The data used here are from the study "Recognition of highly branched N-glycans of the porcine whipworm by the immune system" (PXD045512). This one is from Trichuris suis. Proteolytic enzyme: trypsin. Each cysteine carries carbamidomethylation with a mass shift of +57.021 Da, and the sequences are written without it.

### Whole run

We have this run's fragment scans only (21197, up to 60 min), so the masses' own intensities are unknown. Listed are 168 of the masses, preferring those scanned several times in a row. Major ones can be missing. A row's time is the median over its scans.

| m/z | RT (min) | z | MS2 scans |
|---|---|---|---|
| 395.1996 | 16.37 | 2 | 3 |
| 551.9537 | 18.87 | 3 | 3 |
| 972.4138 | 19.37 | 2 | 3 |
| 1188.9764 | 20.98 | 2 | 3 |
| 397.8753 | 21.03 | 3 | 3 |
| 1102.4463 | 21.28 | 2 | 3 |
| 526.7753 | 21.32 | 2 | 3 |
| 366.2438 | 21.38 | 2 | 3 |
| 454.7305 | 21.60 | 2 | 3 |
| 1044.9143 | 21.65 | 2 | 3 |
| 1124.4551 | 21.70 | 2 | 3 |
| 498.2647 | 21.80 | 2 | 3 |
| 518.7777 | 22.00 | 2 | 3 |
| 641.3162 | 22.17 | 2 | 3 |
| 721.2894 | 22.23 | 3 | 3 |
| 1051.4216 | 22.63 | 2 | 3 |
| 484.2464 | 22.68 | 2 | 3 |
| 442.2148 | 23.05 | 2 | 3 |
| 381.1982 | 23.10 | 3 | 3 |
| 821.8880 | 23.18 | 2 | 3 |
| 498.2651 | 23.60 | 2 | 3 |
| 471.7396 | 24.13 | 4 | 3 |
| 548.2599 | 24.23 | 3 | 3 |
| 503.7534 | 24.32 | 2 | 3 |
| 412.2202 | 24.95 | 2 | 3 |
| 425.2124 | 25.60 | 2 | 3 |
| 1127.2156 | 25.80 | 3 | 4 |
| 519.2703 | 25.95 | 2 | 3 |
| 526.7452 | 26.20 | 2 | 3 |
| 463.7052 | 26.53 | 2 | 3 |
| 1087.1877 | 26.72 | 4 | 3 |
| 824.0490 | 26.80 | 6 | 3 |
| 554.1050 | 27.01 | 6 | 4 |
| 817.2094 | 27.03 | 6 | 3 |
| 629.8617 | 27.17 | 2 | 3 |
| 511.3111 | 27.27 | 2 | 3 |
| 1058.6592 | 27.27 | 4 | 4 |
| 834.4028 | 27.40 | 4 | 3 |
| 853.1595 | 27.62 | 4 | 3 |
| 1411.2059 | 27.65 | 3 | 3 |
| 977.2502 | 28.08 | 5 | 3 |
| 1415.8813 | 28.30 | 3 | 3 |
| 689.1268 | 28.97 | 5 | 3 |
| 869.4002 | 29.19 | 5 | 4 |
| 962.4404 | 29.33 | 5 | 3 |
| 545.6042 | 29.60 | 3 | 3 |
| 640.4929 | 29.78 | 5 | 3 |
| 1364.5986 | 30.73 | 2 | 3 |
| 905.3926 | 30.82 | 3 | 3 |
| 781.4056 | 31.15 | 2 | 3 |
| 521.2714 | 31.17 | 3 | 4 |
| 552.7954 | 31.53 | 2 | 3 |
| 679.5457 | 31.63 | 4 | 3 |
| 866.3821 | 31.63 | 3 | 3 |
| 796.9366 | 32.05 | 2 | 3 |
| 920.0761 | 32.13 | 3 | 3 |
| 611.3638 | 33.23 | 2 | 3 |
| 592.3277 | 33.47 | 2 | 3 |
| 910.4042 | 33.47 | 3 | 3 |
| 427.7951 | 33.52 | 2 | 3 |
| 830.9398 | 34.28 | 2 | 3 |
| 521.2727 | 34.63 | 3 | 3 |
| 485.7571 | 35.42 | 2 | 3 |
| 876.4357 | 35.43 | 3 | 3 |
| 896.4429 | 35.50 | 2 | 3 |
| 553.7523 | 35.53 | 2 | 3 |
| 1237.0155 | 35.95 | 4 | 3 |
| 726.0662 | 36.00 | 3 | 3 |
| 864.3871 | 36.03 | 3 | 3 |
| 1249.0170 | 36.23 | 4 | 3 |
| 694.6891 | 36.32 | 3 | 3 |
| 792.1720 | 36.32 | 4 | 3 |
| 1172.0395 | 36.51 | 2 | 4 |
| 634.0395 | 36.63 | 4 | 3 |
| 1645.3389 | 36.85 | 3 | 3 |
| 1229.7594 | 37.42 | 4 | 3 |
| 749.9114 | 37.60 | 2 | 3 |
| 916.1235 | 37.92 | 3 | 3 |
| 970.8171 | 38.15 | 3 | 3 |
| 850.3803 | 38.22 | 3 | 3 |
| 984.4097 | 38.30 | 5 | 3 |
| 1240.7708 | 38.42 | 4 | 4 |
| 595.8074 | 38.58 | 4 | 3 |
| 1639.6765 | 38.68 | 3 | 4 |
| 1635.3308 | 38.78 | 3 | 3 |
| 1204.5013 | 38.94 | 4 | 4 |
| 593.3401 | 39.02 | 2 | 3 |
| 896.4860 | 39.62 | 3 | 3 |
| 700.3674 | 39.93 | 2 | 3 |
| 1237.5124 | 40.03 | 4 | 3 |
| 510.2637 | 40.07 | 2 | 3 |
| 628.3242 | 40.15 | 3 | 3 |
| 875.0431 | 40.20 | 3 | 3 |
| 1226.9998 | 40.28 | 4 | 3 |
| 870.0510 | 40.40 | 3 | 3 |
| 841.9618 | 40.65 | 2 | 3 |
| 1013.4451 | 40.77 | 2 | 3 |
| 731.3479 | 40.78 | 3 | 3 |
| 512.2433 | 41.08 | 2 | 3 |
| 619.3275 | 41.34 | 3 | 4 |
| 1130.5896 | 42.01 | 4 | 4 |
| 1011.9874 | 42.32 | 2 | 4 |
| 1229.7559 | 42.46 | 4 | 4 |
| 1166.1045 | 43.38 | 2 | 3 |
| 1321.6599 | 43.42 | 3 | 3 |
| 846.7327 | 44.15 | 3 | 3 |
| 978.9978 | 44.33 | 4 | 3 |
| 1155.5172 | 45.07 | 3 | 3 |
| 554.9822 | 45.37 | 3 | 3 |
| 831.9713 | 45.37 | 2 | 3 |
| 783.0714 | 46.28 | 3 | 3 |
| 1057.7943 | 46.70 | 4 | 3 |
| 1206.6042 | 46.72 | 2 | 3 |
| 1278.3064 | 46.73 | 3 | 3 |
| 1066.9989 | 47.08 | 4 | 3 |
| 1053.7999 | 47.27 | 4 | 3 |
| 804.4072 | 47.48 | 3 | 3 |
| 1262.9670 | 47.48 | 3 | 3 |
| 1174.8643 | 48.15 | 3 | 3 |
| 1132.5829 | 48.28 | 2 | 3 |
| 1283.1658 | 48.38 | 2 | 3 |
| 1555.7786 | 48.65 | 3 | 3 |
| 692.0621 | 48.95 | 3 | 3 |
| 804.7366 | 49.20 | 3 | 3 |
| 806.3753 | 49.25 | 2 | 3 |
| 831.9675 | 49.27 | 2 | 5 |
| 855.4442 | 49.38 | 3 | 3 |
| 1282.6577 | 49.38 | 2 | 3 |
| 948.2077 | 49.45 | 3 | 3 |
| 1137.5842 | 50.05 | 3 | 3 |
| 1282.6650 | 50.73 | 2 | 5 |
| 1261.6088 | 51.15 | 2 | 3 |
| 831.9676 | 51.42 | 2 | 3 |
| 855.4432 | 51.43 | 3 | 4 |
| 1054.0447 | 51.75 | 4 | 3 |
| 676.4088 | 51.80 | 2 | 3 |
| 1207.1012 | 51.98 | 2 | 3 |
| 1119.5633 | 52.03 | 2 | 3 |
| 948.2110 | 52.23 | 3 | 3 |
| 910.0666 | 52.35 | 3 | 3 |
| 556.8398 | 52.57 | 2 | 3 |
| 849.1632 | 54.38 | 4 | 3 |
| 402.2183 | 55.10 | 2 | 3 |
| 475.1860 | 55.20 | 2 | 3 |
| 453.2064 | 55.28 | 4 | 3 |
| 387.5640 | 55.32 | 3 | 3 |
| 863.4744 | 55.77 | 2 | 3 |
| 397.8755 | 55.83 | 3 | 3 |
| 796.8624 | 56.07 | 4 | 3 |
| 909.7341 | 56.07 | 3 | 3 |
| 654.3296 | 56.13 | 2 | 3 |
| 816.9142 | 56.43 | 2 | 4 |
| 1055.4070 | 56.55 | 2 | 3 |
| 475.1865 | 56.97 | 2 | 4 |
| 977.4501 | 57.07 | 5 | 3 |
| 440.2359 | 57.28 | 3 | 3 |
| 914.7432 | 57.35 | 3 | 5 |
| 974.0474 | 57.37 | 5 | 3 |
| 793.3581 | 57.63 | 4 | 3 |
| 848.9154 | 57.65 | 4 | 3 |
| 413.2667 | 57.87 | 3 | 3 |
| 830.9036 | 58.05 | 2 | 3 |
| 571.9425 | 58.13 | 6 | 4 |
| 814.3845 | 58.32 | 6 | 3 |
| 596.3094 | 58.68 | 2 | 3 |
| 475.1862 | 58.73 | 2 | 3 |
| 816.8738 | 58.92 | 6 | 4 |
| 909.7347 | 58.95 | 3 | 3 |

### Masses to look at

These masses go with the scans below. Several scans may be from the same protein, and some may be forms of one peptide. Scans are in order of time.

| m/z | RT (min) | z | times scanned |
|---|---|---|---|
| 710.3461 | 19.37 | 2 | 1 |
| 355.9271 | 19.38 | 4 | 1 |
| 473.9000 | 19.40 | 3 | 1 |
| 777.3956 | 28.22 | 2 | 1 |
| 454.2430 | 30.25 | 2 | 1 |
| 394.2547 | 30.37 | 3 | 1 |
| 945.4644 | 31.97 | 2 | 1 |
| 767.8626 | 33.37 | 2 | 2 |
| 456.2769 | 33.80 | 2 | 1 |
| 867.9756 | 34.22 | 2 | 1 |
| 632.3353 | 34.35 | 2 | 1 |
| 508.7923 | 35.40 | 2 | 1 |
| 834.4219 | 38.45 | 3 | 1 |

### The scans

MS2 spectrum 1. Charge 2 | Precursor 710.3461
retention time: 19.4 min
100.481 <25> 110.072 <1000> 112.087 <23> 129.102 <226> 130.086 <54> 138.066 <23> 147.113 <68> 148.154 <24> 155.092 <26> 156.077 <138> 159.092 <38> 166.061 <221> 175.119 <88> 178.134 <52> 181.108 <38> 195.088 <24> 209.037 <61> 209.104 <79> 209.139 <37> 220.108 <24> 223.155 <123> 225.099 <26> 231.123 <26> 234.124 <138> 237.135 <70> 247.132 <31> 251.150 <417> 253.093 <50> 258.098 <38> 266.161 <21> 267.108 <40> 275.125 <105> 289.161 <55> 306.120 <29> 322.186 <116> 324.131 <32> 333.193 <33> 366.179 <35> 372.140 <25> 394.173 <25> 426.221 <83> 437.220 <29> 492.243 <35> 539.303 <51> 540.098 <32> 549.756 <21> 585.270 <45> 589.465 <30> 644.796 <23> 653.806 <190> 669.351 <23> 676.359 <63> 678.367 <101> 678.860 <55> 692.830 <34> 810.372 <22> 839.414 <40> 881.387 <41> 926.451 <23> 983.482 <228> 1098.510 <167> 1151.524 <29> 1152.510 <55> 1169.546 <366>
Marked peaks: y1 +R = 175.119 | y2 +N = 289.161 | y3 +H = 426.221 | y4 +L = 539.303 | y5 +H = 676.359 | y6 +Y = 839.414 | y7 +S = 926.451 | y8 +G = 983.482 | y8 2+ = 492.243 | y9 +D = 1098.510 | y9 2+ = 549.756 | y10 +A = 1169.546 | y10 2+ = 585.270 | y11 2+ +H = 653.806 | b2 +LH = 251.150 | b3 +A = 322.186 | b4 +D = 437.220 | b8 = 881.387 | y10-H2O = 1151.524 | y10-NH3 = 1152.510 | y11-H2O 2+ = 644.796 | a2 = 223.155 | HA-CO internal = 181.108 | HA internal = 209.104 | HAD internal = 324.131 | imm H = 110.072 | imm R-NH3 = 112.087
Proposed sequence: LHADGSYHLHNR
Confidence: 99%
Protein: Galactokinase (M513_07559, A0A085NCJ7)

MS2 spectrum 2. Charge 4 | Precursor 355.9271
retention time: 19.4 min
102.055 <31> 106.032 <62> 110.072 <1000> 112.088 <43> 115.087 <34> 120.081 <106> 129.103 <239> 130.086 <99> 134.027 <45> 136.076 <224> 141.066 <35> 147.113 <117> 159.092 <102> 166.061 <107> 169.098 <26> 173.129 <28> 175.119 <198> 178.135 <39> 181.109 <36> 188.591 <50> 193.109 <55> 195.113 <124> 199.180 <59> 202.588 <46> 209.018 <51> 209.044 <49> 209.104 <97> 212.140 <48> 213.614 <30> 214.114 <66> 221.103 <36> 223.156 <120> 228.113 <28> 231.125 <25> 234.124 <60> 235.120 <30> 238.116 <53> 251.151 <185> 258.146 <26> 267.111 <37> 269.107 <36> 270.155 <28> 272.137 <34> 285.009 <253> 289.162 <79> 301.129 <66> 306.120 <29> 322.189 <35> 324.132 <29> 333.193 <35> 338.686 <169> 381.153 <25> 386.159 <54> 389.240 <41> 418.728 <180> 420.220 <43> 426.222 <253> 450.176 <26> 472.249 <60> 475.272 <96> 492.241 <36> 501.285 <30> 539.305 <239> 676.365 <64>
Marked peaks: y1 +R = 175.119 | y2 +N = 289.162 | y3 +H = 426.222 | y3 2+ = 213.614 | y4 +L = 539.305 | y4 2+ = 270.155 | y5 +H = 676.365 | y5 2+ = 338.686 | y6 2+ +Y = 420.220 | y8 2+ +GS = 492.241 | b2 +LH = 251.151 | b3 +A = 322.189 | y2-NH3 = 272.137 | a2 = 223.156 | HA-CO internal = 181.109 | HA internal = 209.104 | YH internal = 301.129 | HAD internal = 324.132 | HADG internal = 381.153 | imm H = 110.072 | imm R-NH3 = 112.088 | imm Y = 136.076
Proposed sequence: LHADGSYHLHNR selected as M+1
Confidence: 99%
Protein: Galactokinase (M513_07559, A0A085NCJ7)

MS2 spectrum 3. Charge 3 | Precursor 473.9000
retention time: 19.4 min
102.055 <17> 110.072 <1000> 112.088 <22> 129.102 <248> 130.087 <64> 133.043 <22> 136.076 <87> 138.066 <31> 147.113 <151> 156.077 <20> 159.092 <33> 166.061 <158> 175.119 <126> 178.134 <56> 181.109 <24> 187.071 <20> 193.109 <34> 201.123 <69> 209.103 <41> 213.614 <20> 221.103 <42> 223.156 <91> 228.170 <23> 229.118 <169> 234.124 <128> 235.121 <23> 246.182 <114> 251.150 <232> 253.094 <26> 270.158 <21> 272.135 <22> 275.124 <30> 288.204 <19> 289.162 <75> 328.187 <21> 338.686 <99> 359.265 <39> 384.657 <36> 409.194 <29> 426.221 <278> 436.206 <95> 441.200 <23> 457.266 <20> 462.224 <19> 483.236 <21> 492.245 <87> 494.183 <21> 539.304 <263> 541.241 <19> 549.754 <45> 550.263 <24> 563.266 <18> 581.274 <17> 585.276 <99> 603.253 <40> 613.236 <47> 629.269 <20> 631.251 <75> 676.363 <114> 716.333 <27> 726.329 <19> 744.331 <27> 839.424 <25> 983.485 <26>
Same neutral mass as scan 1, at another charge and at about the same time. Shared peaks include that scan's y3, y4, y5, y6, y8, y8 2+, y9 2+ and y10 2+.
Marked peaks: y1 +R = 175.119 | y2 +N = 289.162 | y3 +H = 426.221 | y3 2+ = 213.614 | y4 +L = 539.304 | y4 2+ = 270.158 | y5 +H = 676.363 | y5 2+ = 338.686 | y6 +Y = 839.424 | y8 +GS = 983.485 | y8 2+ = 492.245 | y9 2+ +D = 549.754 | y10 2+ +A = 585.276 | y11 3+ +H = 436.206 | b2 +LH = 251.150 | b6 = 581.274 | b7 +Y = 744.331 | b8 2+ +H = 441.200 | y2-NH3 = 272.135 | y3-NH3 = 409.194 | y8-H2O 2+ = 483.236 | y9-NH3 2+ = 541.241 | b7-H2O = 726.329 | a2 = 223.156 | a7 = 716.333 | HA-CO internal = 181.109 | AD internal = 187.071 | HA internal = 209.103 | imm H = 110.072 | imm R-NH3 = 112.088 | imm Y = 136.076
Proposed sequence: LHADGSYHLHNR
Confidence: 99%
Protein: Galactokinase (M513_07559, A0A085NCJ7)

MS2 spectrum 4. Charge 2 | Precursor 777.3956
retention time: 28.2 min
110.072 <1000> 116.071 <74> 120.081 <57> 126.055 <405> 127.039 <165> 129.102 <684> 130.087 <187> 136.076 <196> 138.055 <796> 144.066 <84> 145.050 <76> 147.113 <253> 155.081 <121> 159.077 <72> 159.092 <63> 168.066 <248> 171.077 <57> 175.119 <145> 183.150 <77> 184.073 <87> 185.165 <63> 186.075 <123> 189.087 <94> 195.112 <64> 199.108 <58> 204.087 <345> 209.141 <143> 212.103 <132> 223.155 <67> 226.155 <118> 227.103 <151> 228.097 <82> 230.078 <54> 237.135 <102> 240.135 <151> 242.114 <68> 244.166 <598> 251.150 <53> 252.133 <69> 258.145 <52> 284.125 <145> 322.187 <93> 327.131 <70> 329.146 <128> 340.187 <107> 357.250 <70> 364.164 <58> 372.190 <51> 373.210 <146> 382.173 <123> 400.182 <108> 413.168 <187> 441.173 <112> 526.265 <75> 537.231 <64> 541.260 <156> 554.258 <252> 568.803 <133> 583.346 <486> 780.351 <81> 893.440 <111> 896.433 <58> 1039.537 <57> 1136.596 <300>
Marked peaks: y1 +K = 147.113 | y2 +P = 244.166 | y3 +I = 357.250 | y5 +PE = 583.346 | y9 = 1039.537 | y10 +P = 1136.596 | y10 2+ = 568.803 | b2 +ST = 189.087 | y1-H2O = 129.102 | y1-NH3 = 130.087 | y2-H2O = 226.155 | b2-H2O = 171.077 | b3-H2O = 228.097 | b4-H2O = 329.146 | b5-H2O = 400.182 | PND internal = 327.131 | IPE internal = 340.187 | PNDN internal = 441.173 | PNDNI internal = 554.258
Proposed sequence: STGTAPNDNIPEIPK
Confidence: 99%
Protein: JmjC domain-containing protein (M514_01322, A0A085NS18)

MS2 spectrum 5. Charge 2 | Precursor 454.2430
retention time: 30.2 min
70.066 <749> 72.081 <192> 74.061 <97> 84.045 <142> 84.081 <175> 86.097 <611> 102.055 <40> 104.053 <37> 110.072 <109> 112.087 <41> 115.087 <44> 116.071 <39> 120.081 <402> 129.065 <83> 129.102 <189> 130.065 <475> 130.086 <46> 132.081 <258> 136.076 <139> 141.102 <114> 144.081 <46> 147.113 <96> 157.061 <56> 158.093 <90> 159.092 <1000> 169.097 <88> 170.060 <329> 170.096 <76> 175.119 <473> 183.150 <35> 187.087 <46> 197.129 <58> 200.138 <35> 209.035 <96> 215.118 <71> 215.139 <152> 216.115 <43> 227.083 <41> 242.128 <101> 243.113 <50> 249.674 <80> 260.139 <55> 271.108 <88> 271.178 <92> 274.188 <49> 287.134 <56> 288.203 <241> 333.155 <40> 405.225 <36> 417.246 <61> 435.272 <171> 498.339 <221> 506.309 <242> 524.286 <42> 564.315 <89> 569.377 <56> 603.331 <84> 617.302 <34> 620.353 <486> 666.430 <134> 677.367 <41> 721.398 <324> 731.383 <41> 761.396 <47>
Marked peaks: y1 +R = 175.119 | y2 +L = 288.203 | y3 +F = 435.272 | y4 +A = 506.309 | y5 +N = 620.353 | y6 +T = 721.398 | y1-NH3 = 158.093 | y2-NH3 = 271.178 | y5-NH3 = 603.331 | a2 = 260.139 | TNA internal = 287.134 | NAF internal = 333.155 | imm T = 74.061 | imm L/I = 86.097 | imm R-NH3 = 112.087 | imm F = 120.081 | imm W = 159.092
Proposed sequence: WTNAFLR
Confidence: 99%
Protein: JmjC domain-containing protein (M514_01322, A0A085NS18)

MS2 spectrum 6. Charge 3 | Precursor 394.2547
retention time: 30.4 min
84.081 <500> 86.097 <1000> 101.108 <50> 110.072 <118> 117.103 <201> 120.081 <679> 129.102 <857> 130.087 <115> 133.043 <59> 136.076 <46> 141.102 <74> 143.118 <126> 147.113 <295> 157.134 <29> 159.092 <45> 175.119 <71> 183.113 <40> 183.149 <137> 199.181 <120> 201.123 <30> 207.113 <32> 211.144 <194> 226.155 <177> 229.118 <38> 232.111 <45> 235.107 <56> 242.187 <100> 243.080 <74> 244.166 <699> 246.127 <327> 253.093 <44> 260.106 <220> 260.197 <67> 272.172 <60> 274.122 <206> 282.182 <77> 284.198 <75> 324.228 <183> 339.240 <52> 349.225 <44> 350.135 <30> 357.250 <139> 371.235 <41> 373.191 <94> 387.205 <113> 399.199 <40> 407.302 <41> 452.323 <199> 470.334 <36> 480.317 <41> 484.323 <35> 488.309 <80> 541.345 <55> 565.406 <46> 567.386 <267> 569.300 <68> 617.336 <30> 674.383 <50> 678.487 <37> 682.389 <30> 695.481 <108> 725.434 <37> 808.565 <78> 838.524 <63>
Marked peaks: y1 +K = 147.113 | y2 +P = 244.166 | y3 +L = 357.250 | y4 +I = 470.334 | y5 +P = 567.386 | y5 2+ = 284.198 | y6 +K = 695.481 | y7 +L = 808.565 | y9 2+ +CL = 541.345 | b2 +VC = 260.106 | b3 +L = 373.191 | y1-H2O = 129.102 | y1-NH3 = 130.087 | y2-H2O = 226.155 | y3-H2O = 339.240 | y4-H2O = 452.323 | a2 = 232.111 | PIL internal = 324.228 | CLL internal = 387.205 | imm K-NH3 = 84.081 | imm L/I = 86.097 | imm K = 101.108 | imm C(cam) = 133.043
Proposed sequence: VCLLKPILPK
Confidence: 99%
Protein: JmjC domain-containing protein (M514_01322, A0A085NS18)

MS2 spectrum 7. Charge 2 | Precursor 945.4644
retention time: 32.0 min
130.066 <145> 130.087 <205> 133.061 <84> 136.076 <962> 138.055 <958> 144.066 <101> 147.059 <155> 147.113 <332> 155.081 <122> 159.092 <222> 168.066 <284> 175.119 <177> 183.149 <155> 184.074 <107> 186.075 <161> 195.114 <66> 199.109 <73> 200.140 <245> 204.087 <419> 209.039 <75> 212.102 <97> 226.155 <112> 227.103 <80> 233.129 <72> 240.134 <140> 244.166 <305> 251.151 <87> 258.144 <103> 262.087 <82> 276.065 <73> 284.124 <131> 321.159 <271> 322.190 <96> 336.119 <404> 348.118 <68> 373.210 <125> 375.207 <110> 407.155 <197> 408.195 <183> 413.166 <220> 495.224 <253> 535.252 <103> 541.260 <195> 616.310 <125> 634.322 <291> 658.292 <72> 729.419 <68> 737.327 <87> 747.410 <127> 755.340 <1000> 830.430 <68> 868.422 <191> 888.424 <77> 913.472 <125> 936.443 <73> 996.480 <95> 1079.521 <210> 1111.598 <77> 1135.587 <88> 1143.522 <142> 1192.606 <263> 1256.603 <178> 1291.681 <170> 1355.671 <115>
Marked peaks: none made
Proposed sequence: no reliable match

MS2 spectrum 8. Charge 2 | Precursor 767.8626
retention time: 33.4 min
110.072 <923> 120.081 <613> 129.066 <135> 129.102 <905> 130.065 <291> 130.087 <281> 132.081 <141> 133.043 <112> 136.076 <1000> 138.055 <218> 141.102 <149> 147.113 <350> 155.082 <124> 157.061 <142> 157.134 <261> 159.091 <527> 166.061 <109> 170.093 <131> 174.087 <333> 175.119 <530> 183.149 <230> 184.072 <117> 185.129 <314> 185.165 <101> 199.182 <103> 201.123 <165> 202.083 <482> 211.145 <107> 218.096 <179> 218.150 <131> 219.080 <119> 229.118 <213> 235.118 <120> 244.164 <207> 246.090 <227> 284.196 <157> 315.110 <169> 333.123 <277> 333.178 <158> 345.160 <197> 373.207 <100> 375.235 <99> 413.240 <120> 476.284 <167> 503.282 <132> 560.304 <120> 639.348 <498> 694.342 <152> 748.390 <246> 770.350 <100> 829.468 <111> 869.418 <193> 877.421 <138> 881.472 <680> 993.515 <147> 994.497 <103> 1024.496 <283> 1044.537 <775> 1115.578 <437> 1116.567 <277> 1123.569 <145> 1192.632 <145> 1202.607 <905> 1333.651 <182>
Marked peaks: y1 +R = 175.119 | y3 +SI = 375.235 | y4 +T = 476.284 | y5 +Y = 639.348 | y7 +LE = 881.472 | y8 +Y = 1044.537 | y9 +A = 1115.578 | y10 +S = 1202.607 | y11 +M = 1333.651 | b2 +NS = 202.083 | b3 +M = 333.123 | b2-H2O = 184.072 | b3-H2O = 315.110 | a2 = 174.087 | imm Y = 136.076
Proposed sequence: NSMSAYLEYTSIR
Confidence: 99%
Protein: JmjC domain-containing protein (M514_01322, A0A085NS18)
Probably mixed in: AIVQVFEGTSGIDAK, charge 2, m/z 767.91; its peaks: y1 = 147.113 | b2 = 185.129 | y2 = 218.150 | b3 = 284.196 | y3 = 333.178 | y5 = 503.282 | y8 = 748.390 | y9 = 877.421 | y10 = 1024.496 | y11 = 1123.569

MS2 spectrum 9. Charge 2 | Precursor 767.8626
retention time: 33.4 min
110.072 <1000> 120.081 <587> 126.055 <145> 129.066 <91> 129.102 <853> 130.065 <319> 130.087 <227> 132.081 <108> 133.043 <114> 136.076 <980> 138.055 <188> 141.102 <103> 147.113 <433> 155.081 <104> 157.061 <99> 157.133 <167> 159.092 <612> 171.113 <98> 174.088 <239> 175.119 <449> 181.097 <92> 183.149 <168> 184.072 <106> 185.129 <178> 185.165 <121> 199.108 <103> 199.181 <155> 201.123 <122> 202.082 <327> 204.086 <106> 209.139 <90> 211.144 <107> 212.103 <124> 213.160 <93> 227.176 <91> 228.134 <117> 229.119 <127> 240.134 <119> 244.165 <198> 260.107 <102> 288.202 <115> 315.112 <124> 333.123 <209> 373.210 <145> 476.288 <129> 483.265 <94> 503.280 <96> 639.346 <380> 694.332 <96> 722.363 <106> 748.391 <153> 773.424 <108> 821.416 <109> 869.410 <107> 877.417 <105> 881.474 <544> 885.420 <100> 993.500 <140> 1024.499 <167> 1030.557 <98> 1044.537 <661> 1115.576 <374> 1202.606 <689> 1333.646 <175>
Same precursor as scan 8 and at about the same time. Shared peaks include scan 8's y1, y4, y5, y7, y8, y9, y10 and y11.
Marked peaks: y1 +R = 175.119 | y2 +I = 288.202 | y4 +TS = 476.288 | y5 +Y = 639.346 | y7 +LE = 881.474 | y8 +Y = 1044.537 | y9 +A = 1115.576 | y10 +S = 1202.606 | y11 +M = 1333.646 | b2 +NS = 202.082 | b3 +M = 333.123 | b2-H2O = 184.072 | b3-H2O = 315.112 | a2 = 174.088 | imm Y = 136.076
Proposed sequence: NSMSAYLEYTSIR
Confidence: 99%
Protein: JmjC domain-containing protein (M514_01322, A0A085NS18)

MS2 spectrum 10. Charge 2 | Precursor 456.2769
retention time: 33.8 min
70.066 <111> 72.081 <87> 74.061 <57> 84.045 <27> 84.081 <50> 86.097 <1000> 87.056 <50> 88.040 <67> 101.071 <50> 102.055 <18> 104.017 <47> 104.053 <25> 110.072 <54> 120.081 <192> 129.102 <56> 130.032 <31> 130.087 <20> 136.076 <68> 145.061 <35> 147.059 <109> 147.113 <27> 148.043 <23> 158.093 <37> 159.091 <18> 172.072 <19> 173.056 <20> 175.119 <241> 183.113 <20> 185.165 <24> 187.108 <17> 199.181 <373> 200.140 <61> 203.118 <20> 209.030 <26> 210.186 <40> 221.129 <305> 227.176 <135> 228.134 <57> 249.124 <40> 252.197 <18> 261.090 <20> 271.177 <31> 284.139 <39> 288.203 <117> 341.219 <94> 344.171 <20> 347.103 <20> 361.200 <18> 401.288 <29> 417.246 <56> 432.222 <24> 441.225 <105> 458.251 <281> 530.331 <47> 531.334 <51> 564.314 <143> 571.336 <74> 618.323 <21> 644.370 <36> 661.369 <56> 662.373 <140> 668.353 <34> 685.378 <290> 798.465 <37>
Marked peaks: y1 +R = 175.119 | y2 +W = 361.200 | y3 +P = 458.251 | y4 +I = 571.336 | y5 +N = 685.378 | y6 +L = 798.465 | b2 +LL = 227.176 | b3 +N = 341.219 | y1-NH3 = 158.093 | y2-NH3 = 344.171 | y3-NH3 = 441.225 | y5-NH3 = 668.353 | a2 = 199.181 | LN-CO internal = 200.140 | LN internal = 228.134 | PW internal = 284.139 | imm P = 70.066 | imm L/I = 86.097 | imm N = 87.056 | imm W = 159.091
Proposed sequence: LLNIPWR
Confidence: 99%
Protein: Galactokinase (M513_07559, A0A085NCJ7)

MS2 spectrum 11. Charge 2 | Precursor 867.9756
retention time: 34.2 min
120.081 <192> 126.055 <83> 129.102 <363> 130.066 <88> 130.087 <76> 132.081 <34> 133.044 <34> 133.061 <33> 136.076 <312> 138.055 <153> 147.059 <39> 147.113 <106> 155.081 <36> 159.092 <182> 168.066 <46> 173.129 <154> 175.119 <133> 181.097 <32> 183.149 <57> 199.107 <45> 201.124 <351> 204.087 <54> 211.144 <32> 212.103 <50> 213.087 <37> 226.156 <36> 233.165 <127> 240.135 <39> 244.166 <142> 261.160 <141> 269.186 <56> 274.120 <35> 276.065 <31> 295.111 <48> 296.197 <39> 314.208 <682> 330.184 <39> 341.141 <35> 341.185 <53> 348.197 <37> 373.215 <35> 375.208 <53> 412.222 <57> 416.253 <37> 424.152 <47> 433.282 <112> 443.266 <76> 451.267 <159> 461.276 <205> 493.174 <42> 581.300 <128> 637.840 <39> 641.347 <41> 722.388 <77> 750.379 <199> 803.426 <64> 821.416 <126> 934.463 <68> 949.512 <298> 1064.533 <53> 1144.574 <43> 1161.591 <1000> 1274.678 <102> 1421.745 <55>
Marked peaks: y10 = 1161.591 | y10 2+ = 581.300 | y11 +L = 1274.678 | y11 2+ = 637.840 | y12 +F = 1421.745 | b2 +SL = 201.124 | b3 +L = 314.208 | b4 +F = 461.276 | y10-NH3 = 1144.574 | b3-H2O = 296.197 | b4-H2O = 443.266 | a2 = 173.129 | a4 = 433.282 | IP-CO internal = 183.149 | IP internal = 211.144 | PD internal = 213.087 | LF-CO internal = 233.165 | LF internal = 261.160 | imm F = 120.081
Proposed sequence: SLLFLQSIPDLRFDA
Confidence: 55%
Protein: JmjC domain-containing protein (M514_01322, A0A085NS18), if the peptide is right

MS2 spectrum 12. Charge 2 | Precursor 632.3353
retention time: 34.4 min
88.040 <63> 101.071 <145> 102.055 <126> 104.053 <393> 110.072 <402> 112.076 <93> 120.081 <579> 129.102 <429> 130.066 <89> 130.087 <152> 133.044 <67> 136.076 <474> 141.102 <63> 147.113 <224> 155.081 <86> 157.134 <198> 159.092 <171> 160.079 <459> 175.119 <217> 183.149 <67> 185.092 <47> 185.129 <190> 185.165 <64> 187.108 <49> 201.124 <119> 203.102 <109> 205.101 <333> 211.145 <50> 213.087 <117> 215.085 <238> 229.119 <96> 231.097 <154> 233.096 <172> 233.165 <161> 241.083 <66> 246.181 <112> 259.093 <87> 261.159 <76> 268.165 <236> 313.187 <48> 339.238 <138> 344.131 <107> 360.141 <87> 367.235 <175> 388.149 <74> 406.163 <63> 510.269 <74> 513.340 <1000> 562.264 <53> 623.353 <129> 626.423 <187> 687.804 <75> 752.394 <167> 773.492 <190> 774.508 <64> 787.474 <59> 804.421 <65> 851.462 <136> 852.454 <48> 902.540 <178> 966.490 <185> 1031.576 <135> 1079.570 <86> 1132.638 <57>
Marked peaks: y1 +K = 147.113 | y2 +V = 246.181 | y5 +PGL = 513.340 | y6 +L = 626.423 | y7 +F = 773.492 | y8 +E = 902.540 | y9 +E = 1031.576 | y10 +T = 1132.638 | b2 +MT = 233.096 | y1-H2O = 129.102 | y1-NH3 = 130.087 | b2-H2O = 215.085 | b3-H2O = 344.131 | a2 = 205.101 | LPG internal = 268.165 | TEE internal = 360.141 | PGLV internal = 367.235 | EEF-H2O internal = 388.149 | EEF internal = 406.163 | imm E = 102.055 | imm M = 104.053 | imm F = 120.081
Proposed sequence: MTEEFLPGLVK
Confidence: 99%
Protein: Lysine--tRNA ligase (M514_03279, A0A085NL45)
Probably mixed in: LALDVEIATYR, charge 2, m/z 632.35; its peaks: y1 = 175.119 | b2 = 185.129 | y4 = 510.269 | y5 = 623.353 | y6 = 752.394 | y7 = 851.462 | y8 = 966.490 | y9 = 1079.570

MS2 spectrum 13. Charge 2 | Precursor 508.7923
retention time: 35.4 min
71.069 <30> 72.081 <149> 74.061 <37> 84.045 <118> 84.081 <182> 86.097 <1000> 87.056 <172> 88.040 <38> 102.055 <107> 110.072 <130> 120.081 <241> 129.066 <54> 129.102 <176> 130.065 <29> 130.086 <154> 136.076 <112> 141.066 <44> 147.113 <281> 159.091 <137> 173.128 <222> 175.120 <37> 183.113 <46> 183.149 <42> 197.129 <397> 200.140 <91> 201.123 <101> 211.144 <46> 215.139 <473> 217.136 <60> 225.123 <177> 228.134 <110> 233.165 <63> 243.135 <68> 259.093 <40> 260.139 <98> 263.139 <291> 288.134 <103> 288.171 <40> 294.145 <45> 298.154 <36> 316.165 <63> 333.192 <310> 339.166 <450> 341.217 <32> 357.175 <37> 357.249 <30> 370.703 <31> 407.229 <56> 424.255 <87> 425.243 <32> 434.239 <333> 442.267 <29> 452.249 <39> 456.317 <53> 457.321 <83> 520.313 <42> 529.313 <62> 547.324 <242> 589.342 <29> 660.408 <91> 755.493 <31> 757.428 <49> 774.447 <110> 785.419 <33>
Marked peaks: y1 +K = 147.113 | y2 +W = 333.192 | y3 +T = 434.239 | y4 +L = 547.324 | y5 +L = 660.408 | y6 +N = 774.447 | b2 +EL = 243.135 | b3 +N = 357.175 | y1-H2O = 129.102 | y1-NH3 = 130.086 | y2-NH3 = 316.165 | y4-H2O = 529.313 | y6-NH3 = 757.428 | b2-H2O = 225.123 | b3-H2O = 339.166 | b4-H2O = 452.249 | a1 = 102.055 | a2 = 215.139 | LN-CO internal = 200.140 | LN internal = 228.134 | TW-CO internal = 260.139 | TW internal = 288.134 | LNL internal = 341.217 | NLLT internal = 442.267 | imm T = 74.061 | imm E-H2O = 84.045 | imm K-NH3 = 84.081 | imm L/I = 86.097 | imm N = 87.056 | imm W = 159.091
Proposed sequence: ELNLLTWK
Confidence: 99%
Protein: JmjC domain-containing protein (M514_01322, A0A085NS18)

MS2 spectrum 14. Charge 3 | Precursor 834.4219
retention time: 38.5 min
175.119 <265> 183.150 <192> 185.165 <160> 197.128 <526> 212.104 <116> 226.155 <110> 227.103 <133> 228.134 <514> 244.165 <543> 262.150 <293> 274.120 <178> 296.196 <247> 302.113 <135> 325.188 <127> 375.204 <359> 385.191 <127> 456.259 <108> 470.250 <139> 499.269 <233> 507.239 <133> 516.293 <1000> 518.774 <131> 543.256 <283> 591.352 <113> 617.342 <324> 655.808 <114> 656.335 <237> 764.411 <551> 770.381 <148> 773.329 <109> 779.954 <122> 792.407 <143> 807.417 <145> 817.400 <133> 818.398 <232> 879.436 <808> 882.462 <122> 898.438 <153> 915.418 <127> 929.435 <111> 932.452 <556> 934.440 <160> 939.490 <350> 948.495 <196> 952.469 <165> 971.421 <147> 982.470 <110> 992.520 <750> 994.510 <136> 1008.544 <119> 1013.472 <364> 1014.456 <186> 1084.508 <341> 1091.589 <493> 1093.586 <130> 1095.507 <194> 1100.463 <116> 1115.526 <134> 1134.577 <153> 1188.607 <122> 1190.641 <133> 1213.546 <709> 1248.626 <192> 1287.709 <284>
Marked peaks: y1 +R = 175.119 | y4 +PPF = 516.293 | y5 +T = 617.342 | y6 +F = 764.411 | y7 +D = 879.436 | y8 +I = 992.520 | y9 +V = 1091.589 | y11 +PV = 1287.709 | b4 = 543.256 | b5 +I = 656.335 | b6 +N = 770.381 | b8 +GA = 898.438 | b9 +D = 1013.472 | b9 2+ = 507.239 | b10 +A = 1084.508 | b11 +E = 1213.546 | b12 2+ +P = 655.808 | y4-NH3 = 499.269 | PV internal = 197.128 | EP internal = 227.103 | IN internal = 228.134 | PVV internal = 296.196
Proposed sequence: IEYHINGADAEPVVIDFTPPFR selected as M+1
Confidence: 99%
Protein: Lysine--tRNA ligase (M514_03279, A0A085NL45)

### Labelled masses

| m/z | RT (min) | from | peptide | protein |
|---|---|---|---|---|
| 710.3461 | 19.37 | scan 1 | LHADGSYHLHNR | Galactokinase (A0A085NCJ7) |
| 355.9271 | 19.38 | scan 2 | LHADGSYHLHNR selected as M+1 | Galactokinase (A0A085NCJ7) |
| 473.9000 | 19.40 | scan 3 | LHADGSYHLHNR | Galactokinase (A0A085NCJ7) |
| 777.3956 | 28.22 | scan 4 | STGTAPNDNIPEIPK | JmjC domain-containing protein (A0A085NS18) |
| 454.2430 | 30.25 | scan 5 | WTNAFLR | JmjC domain-containing protein (A0A085NS18) |
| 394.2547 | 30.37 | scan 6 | VCLLKPILPK | JmjC domain-containing protein (A0A085NS18) |
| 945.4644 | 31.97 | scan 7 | unassigned | - |
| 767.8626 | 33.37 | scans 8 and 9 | NSMSAYLEYTSIR | JmjC domain-containing protein (A0A085NS18) |
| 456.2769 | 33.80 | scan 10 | LLNIPWR | Galactokinase (A0A085NCJ7) |
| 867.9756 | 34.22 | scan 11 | SLLFLQSIPDLRFDA (uncertain) | JmjC domain-containing protein (A0A085NS18), if the peptide is right |
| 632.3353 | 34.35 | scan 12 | MTEEFLPGLVK | Lysine--tRNA ligase (A0A085NL45) |
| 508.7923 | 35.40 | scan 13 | ELNLLTWK | JmjC domain-containing protein (A0A085NS18) |
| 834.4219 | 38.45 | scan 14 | IEYHINGADAEPVVIDFTPPFR selected as M+1 | Lysine--tRNA ligase (A0A085NL45) |

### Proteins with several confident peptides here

- Scans 1, 2, 3 and 10: 2 peptides of Galactokinase (M513_07559, A0A085NCJ7). These scans cover residues 216-222 and 275-286 of its 425 residues.
- Scans 4, 5, 6, 8, 9 and 13: 5 peptides of JmjC domain-containing protein (M514_01322, A0A085NS18). These scans cover residues 1076-1083, 1164-1173, 1256-1270, 1309-1315 and 1390-1402 of its 1585 residues. Scan 11 may belong here too.
- Scans 12 and 14: 2 peptides of Lysine--tRNA ligase (M514_03279, A0A085NL45). These scans cover residues 382-392 and 400-421 of its 618 residues.